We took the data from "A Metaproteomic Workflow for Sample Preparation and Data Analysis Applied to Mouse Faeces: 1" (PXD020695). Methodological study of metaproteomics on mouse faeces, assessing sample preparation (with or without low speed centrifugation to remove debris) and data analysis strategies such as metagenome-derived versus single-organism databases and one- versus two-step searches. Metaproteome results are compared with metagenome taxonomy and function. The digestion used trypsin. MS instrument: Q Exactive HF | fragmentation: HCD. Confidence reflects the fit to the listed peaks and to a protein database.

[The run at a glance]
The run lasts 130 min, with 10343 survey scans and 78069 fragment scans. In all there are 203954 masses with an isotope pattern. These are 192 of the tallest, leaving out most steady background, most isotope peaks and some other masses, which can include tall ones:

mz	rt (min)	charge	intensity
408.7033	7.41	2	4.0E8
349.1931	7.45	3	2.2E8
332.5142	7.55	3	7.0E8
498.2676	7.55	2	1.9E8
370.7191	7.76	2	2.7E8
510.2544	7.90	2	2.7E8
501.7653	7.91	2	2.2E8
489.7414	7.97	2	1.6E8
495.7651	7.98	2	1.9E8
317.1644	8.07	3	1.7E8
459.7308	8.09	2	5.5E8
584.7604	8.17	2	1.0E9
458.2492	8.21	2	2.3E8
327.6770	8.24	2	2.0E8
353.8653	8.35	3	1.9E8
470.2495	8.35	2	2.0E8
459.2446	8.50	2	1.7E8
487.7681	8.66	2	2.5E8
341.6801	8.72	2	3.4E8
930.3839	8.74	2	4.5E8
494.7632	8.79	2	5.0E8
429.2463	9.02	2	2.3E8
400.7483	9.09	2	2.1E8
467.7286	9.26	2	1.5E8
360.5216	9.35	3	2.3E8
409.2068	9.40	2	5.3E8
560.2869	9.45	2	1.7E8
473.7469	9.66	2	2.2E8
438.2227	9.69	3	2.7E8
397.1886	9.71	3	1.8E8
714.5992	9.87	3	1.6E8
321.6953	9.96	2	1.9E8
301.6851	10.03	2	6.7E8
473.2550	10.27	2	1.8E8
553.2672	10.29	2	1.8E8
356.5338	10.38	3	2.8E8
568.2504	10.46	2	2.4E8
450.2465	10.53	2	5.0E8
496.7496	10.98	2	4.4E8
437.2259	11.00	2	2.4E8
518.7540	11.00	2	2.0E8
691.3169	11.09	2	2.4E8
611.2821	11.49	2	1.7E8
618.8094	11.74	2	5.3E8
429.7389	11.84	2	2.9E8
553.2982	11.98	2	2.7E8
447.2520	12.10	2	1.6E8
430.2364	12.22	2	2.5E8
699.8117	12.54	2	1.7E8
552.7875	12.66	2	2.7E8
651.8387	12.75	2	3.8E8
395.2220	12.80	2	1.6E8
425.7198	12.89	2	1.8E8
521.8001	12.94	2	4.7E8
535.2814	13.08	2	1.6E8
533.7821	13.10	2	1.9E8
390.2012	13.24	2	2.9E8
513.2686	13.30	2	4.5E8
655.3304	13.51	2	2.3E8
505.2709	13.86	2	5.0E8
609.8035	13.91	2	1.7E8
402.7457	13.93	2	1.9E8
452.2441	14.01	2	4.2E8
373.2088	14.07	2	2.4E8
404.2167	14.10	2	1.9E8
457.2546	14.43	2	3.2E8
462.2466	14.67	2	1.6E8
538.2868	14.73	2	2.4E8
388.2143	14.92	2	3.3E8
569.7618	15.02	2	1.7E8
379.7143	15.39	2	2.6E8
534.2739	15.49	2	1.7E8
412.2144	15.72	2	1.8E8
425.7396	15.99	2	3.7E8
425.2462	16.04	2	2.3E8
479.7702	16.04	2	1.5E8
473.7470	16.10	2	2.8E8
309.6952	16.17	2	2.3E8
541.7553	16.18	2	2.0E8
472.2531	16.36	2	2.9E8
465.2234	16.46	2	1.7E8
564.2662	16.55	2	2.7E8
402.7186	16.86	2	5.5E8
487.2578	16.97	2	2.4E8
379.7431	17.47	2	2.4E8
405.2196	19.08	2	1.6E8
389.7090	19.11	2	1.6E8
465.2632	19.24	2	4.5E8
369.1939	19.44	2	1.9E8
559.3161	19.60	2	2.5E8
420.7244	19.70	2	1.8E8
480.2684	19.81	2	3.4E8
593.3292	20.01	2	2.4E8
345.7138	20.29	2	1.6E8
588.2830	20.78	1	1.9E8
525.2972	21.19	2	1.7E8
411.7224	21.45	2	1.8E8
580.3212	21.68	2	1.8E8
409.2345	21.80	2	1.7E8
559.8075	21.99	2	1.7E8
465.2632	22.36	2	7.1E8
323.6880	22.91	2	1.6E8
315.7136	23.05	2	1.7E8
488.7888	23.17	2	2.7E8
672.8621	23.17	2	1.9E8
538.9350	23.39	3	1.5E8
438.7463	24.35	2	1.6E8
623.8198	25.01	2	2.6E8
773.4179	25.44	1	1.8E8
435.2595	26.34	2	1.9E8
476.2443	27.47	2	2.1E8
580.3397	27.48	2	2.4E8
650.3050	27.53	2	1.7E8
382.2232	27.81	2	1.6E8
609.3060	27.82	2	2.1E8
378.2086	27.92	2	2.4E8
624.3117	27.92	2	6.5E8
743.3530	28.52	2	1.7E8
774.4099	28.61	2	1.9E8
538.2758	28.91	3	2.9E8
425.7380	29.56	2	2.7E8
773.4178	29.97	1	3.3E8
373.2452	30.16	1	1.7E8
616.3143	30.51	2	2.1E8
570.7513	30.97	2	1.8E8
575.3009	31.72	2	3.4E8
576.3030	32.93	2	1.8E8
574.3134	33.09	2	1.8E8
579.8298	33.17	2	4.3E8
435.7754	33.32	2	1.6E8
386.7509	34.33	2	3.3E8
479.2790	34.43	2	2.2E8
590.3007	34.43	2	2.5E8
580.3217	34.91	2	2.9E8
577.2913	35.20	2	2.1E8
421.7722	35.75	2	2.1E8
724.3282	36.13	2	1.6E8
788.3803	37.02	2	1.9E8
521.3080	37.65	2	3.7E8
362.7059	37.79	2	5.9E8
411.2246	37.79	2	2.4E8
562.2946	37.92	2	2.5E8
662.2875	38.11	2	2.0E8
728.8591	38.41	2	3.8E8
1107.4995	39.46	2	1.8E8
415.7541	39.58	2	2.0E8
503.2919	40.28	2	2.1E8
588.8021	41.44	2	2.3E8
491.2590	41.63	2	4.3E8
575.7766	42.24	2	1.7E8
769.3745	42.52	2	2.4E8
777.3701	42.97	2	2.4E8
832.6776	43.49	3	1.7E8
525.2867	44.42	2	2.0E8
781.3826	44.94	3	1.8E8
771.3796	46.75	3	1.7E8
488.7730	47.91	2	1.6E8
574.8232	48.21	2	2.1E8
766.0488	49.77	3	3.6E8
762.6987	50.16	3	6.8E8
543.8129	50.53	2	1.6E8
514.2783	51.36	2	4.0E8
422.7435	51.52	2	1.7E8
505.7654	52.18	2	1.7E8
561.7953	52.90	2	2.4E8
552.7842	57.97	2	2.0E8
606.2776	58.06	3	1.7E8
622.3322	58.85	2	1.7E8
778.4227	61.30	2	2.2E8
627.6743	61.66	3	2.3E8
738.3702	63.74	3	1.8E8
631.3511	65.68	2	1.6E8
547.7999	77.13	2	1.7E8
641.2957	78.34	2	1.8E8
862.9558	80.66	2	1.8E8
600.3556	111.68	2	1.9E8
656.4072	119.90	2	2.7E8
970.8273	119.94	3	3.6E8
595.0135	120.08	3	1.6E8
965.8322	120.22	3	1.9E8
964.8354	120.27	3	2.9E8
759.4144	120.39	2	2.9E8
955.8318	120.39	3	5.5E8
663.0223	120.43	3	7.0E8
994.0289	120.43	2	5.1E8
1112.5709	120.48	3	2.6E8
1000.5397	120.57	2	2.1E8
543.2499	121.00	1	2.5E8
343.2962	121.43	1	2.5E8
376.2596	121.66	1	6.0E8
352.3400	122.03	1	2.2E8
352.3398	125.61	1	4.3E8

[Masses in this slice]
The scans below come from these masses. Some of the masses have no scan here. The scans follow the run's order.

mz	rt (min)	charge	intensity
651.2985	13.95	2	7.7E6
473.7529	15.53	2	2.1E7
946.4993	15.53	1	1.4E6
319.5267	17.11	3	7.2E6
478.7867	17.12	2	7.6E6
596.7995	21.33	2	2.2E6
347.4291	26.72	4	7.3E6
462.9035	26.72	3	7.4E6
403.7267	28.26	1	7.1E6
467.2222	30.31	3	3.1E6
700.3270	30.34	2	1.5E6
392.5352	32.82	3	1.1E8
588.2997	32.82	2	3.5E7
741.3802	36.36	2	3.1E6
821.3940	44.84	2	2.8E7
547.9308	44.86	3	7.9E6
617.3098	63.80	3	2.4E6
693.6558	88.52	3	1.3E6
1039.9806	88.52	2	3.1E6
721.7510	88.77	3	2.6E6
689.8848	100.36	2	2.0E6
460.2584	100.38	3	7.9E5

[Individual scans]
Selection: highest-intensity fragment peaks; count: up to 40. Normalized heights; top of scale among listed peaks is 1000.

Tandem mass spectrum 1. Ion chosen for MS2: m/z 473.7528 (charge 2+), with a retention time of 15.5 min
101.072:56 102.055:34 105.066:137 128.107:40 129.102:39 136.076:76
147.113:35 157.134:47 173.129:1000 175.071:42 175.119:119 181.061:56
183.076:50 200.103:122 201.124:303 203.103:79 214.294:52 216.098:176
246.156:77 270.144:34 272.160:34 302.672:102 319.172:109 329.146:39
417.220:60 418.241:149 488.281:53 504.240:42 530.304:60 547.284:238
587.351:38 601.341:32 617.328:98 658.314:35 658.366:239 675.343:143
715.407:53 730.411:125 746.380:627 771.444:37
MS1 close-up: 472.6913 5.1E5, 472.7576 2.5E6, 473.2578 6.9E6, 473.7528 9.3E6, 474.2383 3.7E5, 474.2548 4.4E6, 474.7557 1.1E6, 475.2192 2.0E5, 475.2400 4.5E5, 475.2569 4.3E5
Suggested sequence: SIAQEVGSR
Posterior probability: 99%
Assignments: 101.072 (imm(Q)), 102.055 (imm(E)), 173.129 (a2), 175.119 (y1), 200.103 (int. AQ), 201.124 (b2), 272.160 (b3), 319.172 (y3), 329.146 (int. AQE), 418.241 (y4), 547.284 (y5), 658.314 (y6-17), 675.343 (y6), 746.380 (y7)

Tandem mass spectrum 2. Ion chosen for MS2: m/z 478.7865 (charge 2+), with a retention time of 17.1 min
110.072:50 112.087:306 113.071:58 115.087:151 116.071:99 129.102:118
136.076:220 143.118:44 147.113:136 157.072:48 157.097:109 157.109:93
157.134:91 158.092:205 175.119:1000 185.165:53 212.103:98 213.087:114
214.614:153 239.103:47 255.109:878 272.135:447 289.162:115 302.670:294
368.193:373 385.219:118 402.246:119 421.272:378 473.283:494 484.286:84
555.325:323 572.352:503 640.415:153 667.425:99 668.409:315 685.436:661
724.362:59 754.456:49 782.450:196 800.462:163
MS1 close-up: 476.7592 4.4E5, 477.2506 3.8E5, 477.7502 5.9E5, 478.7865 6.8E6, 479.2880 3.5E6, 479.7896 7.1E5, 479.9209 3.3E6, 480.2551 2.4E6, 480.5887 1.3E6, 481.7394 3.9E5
Suggested sequence: DRLVAINR
Posterior probability: 99%
Assignments: 112.087 (imm(R-17)), 157.109 (y1-18), 158.092 (y1-17), 175.119 (y1), 255.109 (b2-17), 272.135 (b2), 289.162 (y2), 368.193 (b3-17), 385.219 (b3), 402.246 (y3), 421.272 (y7(2+)), 473.283 (y4), 484.286 (b4), 555.325 (b5), 572.352 (y5), 640.415 (a6), 668.409 (b6), 685.436 (y6), 754.456 (a7), 782.450 (b7)

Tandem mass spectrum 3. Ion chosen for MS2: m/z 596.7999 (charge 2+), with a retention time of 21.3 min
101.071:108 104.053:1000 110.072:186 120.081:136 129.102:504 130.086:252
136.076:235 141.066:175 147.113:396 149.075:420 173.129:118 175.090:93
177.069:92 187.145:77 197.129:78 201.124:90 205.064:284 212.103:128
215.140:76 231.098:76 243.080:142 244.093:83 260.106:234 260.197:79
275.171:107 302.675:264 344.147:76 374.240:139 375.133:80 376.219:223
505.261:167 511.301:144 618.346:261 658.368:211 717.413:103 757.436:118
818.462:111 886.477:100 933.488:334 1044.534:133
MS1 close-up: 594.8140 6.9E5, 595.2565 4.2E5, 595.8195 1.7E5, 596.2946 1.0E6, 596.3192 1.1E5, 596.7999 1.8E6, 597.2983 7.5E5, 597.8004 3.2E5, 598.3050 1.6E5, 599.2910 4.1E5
Suggested sequence: M[Oxidation]GTEVFHNLK with an M+1 precursor
Posterior probability: 99%
Assignments: 104.053 (imm(M)), 110.072 (imm(H)), 120.081 (imm(F)), 129.102 (y1-18), 130.086 (y1-17), 141.066 (b2-64), 147.113 (y1), 177.069 (a2), 205.064 (b2), 231.098 (int. TE), 260.197 (y2), 374.240 (y3), 511.301 (y4), 658.368 (y5), 757.436 (y6), 886.477 (y7)

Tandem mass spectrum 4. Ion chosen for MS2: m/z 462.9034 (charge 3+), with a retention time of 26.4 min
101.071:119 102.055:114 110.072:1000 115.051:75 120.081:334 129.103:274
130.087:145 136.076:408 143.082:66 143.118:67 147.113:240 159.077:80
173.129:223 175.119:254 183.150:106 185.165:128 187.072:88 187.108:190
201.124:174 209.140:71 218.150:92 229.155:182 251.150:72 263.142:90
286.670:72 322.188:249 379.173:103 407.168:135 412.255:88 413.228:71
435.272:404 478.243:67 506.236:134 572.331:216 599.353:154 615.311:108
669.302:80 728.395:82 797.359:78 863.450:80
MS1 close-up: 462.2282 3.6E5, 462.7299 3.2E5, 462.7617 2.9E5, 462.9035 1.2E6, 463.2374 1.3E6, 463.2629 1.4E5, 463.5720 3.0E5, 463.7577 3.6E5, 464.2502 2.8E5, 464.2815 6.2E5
Suggested sequence: EGTHVYQHLFR
Posterior probability: 99%
Assignments: 101.071 (imm(Q)), 102.055 (a1), 110.072 (imm(H)), 120.081 (imm(F)), 136.076 (imm(Y)), 159.077 (a2), 175.119 (y1), 187.072 (b2), 251.150 (int. HL), 286.670 (y4(2+)), 322.188 (y2), 407.168 (b4-18), 435.272 (y3), 506.236 (b5-18), 572.331 (y4), 669.302 (b6-18), 797.359 (b7-18), 863.450 (y6)

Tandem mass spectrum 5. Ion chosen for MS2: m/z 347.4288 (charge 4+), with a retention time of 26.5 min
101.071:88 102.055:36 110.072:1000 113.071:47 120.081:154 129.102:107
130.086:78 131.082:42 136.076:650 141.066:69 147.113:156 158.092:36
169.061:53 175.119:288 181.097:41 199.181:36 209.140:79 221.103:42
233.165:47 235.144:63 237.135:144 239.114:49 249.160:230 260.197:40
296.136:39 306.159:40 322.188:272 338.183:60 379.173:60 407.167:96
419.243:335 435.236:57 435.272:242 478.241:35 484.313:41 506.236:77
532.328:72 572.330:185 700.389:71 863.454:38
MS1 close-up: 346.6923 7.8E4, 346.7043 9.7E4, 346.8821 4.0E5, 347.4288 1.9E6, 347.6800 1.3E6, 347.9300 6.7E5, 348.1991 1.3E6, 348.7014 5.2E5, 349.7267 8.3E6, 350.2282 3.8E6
The same neutral mass as scan 4, at another charge and at about the same time. Shared peaks include scan 4's y1, y2, y3, y4 and y6.
Suggested sequence: EGTHVYQHLFR
Posterior probability: 99%
Assignments: 101.071 (imm(Q)), 102.055 (a1), 110.072 (imm(H)), 120.081 (imm(F)), 136.076 (imm(Y)), 158.092 (y1-17), 169.061 (b2-18), 175.119 (y1), 209.140 (int. HV-28), 221.103 (int. TH-18), 237.135 (int. HV), 239.114 (int. TH), 296.136 (int. GTH), 322.188 (y2), 338.183 (int. THV), 407.167 (b4-18), 435.272 (y3), 506.236 (b5-18), 572.330 (y4), 700.389 (y5), 863.454 (y6)

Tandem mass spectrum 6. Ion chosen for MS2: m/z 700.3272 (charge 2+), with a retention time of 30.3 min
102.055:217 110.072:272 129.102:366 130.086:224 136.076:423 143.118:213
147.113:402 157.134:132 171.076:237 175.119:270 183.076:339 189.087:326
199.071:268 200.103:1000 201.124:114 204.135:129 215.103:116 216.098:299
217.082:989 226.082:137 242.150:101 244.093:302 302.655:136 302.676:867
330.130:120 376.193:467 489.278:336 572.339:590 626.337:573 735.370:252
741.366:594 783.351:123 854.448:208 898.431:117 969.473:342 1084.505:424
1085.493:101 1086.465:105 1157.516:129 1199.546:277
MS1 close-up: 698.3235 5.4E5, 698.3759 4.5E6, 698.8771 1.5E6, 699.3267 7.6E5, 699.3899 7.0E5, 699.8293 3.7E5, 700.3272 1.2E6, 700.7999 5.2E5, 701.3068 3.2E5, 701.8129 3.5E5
Suggested sequence: TDVDDIDHLSNR
Posterior probability: 99%
Assignments: 110.072 (imm(H)), 175.119 (y1), 189.087 (a2), 199.071 (b2-18), 201.124 (int. LS), 215.103 (int. DV), 217.082 (b2), 330.130 (int. DVD), 376.193 (y3), 489.278 (y4), 626.337 (y5), 741.366 (y6), 854.448 (y7), 969.473 (y8), 1084.505 (y9)

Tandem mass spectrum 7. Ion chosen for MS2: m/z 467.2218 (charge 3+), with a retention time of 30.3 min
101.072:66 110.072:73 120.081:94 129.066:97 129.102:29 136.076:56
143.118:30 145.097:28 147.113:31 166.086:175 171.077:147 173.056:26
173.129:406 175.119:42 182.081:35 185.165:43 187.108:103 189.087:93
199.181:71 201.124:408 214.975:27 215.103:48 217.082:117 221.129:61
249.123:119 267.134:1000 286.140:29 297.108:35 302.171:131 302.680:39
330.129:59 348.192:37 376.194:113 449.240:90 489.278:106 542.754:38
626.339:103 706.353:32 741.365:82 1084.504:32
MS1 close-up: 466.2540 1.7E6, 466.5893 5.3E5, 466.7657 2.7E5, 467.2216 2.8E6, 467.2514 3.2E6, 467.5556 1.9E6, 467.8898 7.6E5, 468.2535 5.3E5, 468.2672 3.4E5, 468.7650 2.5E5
The same neutral mass as scan 6, at another charge and at about the same time. Recurring here: that scan's b2, y1, y3, y4, y5, y6 and y9.
Suggested sequence: TDVDDIDHLSNR
Posterior probability: 99%
Assignments: 110.072 (imm(H)), 175.119 (y1), 189.087 (a2), 217.082 (b2), 376.194 (y3), 489.278 (y4), 542.754 (y9(2+)), 626.339 (y5), 741.365 (y6), 1084.504 (y9)

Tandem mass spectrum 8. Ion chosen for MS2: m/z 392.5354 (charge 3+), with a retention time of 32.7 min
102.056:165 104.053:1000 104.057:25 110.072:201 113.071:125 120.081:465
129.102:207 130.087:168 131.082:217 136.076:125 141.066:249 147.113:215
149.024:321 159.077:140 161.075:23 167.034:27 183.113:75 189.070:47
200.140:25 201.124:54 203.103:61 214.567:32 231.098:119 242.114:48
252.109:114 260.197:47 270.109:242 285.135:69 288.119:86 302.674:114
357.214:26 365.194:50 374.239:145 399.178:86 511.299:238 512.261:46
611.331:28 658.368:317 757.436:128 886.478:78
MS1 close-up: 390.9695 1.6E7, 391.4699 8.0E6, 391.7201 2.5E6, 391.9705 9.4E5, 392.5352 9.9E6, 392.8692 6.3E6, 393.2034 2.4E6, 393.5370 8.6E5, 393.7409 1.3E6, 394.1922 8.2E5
Suggested sequence: MGTEVFHNLK
Posterior probability: 99%
Assignments: 102.056 (imm(E)), 104.053 (imm(M)), 110.072 (imm(H)), 120.081 (imm(F)), 129.102 (y1-18), 130.087 (y1-17), 131.082 (int. GT-28), 141.066 (int. GT-18), 147.113 (y1), 159.077 (int. GT), 161.075 (a2), 189.070 (b2), 203.103 (int. TE-28), 231.098 (int. TE), 252.109 (int. HN), 260.197 (y2), 270.109 (int. GTE-18), 285.135 (int. FH), 288.119 (int. GTE), 357.214 (y3-17), 365.194 (int. HNL), 374.239 (y3), 399.178 (int. FHN), 511.299 (y4), 512.261 (int. FHNL), 658.368 (y5), 757.436 (y6), 886.478 (y7)

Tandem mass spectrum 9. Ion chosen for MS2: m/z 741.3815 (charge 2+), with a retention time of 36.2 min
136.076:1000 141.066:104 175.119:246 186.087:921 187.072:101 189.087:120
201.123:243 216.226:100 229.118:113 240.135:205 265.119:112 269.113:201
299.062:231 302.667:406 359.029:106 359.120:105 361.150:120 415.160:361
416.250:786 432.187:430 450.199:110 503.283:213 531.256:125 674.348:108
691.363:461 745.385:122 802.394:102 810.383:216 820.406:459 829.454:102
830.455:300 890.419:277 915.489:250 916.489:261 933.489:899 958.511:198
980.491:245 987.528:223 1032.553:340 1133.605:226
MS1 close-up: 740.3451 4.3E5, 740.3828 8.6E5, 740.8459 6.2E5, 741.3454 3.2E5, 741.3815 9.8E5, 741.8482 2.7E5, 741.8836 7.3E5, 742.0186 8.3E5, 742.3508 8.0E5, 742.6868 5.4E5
Suggested sequence: ANYTVLESTSPTAK
Posterior probability: 99%
Assignments: 136.076 (imm(Y)), 186.087 (b2), 189.087 (int. ST), 201.123 (y2-17), 265.119 (int. YT), 416.250 (y4), 432.187 (b4-18), 450.199 (b4), 503.283 (y5), 531.256 (b5-18), 691.363 (y7), 802.394 (y8-18), 820.406 (y8), 933.489 (y9), 1032.553 (y10), 1133.605 (y11)

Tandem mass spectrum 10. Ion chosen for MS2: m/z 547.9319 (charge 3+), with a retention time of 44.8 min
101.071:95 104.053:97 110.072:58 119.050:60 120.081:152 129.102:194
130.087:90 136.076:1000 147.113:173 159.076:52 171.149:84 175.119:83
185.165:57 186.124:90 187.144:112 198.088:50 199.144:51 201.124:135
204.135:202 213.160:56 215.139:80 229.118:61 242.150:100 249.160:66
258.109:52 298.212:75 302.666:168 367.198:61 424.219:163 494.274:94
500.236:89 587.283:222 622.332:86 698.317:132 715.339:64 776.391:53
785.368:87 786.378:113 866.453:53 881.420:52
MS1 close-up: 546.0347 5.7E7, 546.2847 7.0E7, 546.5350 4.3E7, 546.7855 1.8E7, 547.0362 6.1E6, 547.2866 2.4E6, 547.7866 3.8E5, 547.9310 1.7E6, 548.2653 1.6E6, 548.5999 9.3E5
Suggested sequence: IQEELGDAAQYGYGK
Posterior probability: 99%
Assignments: 101.071 (imm(Q)), 129.102 (y1-18), 130.087 (y1-17), 136.076 (imm(Y)), 147.113 (y1), 186.124 (y2-18), 204.135 (y2), 242.150 (b2), 258.109 (int. QE), 367.198 (y3), 424.219 (y4), 500.236 (b4), 587.283 (y5), 698.317 (y6-17), 715.339 (y6), 785.368 (b7), 786.378 (y7)

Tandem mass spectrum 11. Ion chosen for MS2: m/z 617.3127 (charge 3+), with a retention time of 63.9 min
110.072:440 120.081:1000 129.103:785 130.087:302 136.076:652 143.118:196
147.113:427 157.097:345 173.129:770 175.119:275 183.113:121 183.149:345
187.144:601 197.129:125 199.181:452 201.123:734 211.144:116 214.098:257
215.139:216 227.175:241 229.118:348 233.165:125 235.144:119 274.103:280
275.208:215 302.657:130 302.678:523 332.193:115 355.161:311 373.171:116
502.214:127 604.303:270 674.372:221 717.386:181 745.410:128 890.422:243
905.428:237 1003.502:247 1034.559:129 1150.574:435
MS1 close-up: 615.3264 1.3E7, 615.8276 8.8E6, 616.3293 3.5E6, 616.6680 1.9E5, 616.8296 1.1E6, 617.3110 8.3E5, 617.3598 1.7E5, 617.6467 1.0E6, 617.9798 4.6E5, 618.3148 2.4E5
Suggested sequence: VGDTVEVFIENQEDKK
Posterior probability: 90%
Assignments: 120.081 (imm(F)), 129.103 (a2), 130.087 (y1-17), 147.113 (y1), 157.097 (b2), 274.103 (int. GDT), 275.208 (y2), 355.161 (b4-18), 373.171 (b4), 890.422 (y7), 1003.502 (y8), 1150.574 (y9)

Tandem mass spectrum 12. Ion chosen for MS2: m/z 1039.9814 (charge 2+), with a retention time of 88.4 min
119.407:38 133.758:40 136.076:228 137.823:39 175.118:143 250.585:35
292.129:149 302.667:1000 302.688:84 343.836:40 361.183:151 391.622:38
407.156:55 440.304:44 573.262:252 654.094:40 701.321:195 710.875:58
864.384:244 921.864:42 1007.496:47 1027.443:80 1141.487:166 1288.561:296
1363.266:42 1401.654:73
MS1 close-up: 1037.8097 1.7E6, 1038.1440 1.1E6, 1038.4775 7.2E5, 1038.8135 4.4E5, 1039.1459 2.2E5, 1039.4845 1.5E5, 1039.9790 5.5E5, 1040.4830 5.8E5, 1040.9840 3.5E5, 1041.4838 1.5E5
Suggested sequence: LGTN[Deamidated]YQLFNYYGAPDADR
Posterior probability: 60%
Other possibilities: LGTNYQLFNYYGAPDADR with an M+1 precursor (15%); LGTNYQ[Deamidated]LFNYYGAPDADR (15%)
Assignments (first sequence): 136.076 (imm(Y)), 175.118 (y1), 292.129 (int. YQ), 361.183 (y3), 407.156 (int. N[Deamidated]YQ), 573.262 (y5), 701.321 (y7), 864.384 (y8), 1027.443 (y9), 1141.487 (y10), 1288.561 (y11), 1401.654 (y12)

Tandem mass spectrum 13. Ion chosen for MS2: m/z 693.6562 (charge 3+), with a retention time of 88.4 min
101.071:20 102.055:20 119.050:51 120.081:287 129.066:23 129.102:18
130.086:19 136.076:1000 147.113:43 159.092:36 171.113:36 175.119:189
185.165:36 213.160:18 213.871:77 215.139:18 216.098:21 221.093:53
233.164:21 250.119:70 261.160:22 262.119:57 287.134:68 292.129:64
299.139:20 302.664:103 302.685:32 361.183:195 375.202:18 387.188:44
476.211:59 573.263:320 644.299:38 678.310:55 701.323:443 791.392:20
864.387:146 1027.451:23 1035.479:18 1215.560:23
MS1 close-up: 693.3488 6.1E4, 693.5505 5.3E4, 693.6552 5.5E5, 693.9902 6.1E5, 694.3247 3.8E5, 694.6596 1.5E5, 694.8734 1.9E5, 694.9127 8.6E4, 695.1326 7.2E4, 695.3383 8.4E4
Suggested sequence: LGTN[Deamidated]YQLFNYYGAPDADR
Posterior probability: 95%
Assignments: 101.071 (imm(Q)), 120.081 (imm(F)), 129.066 (int. GA), 136.076 (imm(Y)), 171.113 (b2), 175.119 (y1), 221.093 (int. YG), 233.164 (int. LF-28), 261.160 (int. LF), 262.119 (int. FN), 287.134 (y5(2+)), 292.129 (int. YQ), 361.183 (y3), 375.202 (int. LFN), 387.188 (b4), 476.211 (y4), 573.263 (y5), 644.299 (y6), 678.310 (b6), 701.323 (y7), 791.392 (b7), 864.387 (y8), 1027.451 (y9), 1035.479 (b9-17), 1215.560 (b10)

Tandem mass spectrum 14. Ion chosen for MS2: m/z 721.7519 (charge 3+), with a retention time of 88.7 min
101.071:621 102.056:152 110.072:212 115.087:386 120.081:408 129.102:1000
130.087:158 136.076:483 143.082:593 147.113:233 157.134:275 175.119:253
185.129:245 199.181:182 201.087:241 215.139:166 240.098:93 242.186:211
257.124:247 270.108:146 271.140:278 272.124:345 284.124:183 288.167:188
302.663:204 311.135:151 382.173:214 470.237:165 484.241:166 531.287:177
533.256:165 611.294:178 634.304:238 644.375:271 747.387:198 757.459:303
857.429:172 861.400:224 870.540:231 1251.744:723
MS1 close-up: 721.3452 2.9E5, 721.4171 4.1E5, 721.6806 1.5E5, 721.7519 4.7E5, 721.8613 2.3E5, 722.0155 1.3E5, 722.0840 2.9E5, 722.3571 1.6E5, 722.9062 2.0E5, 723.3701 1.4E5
Suggested sequence: AAQQAAELKPGQVLLLENLR with an M+1 precursor
Posterior probability: 90%
Assignments: 101.071 (imm(Q)), 102.056 (imm(E)), 115.087 (a2), 143.082 (b2), 175.119 (y1), 271.140 (b3), 272.124 (int. AAE), 382.173 (b4-17), 470.237 (b5), 531.287 (y4), 644.375 (y5), 757.459 (y6), 870.540 (y7), 1251.744 (y11)

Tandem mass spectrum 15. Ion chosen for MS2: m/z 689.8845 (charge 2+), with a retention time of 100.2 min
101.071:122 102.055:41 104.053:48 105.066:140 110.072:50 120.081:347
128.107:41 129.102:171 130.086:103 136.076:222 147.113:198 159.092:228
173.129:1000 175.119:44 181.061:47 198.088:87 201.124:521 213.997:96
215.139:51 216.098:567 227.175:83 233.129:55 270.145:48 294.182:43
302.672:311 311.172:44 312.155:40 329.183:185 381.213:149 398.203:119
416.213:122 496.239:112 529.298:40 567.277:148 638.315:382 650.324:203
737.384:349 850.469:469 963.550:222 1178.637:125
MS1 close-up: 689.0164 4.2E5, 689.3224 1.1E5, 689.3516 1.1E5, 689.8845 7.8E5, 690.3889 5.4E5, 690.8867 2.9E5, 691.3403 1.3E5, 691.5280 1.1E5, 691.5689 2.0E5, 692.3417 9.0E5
Suggested sequence: SISQILVAADSFK
Posterior probability: 99%
Assignments: 101.071 (imm(Q)), 120.081 (imm(F)), 129.102 (y1-18), 130.086 (y1-17), 147.113 (y1), 173.129 (a2), 198.088 (int. SQ-18), 201.124 (b2), 216.098 (int. SQ), 227.175 (int. IL), 270.145 (b3-18), 294.182 (y2), 311.172 (int. ISQ-18), 329.183 (int. ISQ), 381.213 (y3), 398.203 (b4-18), 416.213 (b4), 496.239 (y4), 529.298 (b5), 567.277 (y5), 638.315 (y6), 737.384 (y7), 850.469 (y8), 963.550 (y9), 1178.637 (y11)

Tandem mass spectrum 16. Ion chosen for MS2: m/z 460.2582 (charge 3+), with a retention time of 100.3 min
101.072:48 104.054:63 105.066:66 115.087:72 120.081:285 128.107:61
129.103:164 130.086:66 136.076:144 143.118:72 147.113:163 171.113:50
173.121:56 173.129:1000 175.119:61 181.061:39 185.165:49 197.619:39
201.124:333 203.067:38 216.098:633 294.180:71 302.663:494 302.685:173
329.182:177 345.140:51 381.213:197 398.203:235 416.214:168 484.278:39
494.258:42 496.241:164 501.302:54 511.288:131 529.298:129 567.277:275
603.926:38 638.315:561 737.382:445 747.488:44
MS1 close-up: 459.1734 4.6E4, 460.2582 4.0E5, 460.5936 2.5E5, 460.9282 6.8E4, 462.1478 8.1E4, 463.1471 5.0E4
Same neutral mass as scan 15, at another charge and at about the same time. The peaks in common include scan 15's b5, y1, y2, y3, y4, y5, y6 and y7.
Suggested sequence: SISQILVAADSFK
Posterior probability: 98%
Assignments: 101.072 (imm(Q)), 120.081 (imm(F)), 129.103 (y1-18), 130.086 (y1-17), 143.118 (int. VA-28), 147.113 (y1), 171.113 (int. VA), 173.129 (a2), 201.124 (b2), 203.067 (int. DS), 216.098 (int. SQ), 294.180 (y2), 329.182 (int. ISQ), 345.140 (int. AADS), 381.213 (y3), 398.203 (b4-18), 416.214 (b4), 496.241 (y4), 501.302 (a5), 511.288 (b5-18), 529.298 (b5), 567.277 (y5), 638.315 (y6), 737.382 (y7)

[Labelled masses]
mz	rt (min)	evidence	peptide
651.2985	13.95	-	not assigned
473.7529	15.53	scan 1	SIAQEVGSR
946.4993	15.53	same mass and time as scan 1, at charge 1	SIAQEVGSR
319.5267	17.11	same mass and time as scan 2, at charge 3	DRLVAINR
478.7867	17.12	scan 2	DRLVAINR
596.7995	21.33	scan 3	M[Oxidation]GTEVFHNLK with an M+1 precursor
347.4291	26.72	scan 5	EGTHVYQHLFR
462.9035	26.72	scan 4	EGTHVYQHLFR
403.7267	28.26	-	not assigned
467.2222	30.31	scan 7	TDVDDIDHLSNR
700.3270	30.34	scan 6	TDVDDIDHLSNR
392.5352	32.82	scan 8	MGTEVFHNLK
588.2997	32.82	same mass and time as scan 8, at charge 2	MGTEVFHNLK
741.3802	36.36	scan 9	ANYTVLESTSPTAK
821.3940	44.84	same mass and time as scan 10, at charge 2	IQEELGDAAQYGYGK
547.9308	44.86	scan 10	IQEELGDAAQYGYGK
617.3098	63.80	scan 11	VGDTVEVFIENQEDKK
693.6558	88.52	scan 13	LGTN[Deamidated]YQLFNYYGAPDADR
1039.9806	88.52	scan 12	LGTN[Deamidated]YQLFNYYGAPDADR (uncertain)
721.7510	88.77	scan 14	AAQQAAELKPGQVLLLENLR with an M+1 precursor
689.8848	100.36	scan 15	SISQILVAADSFK
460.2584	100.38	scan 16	SISQILVAADSFK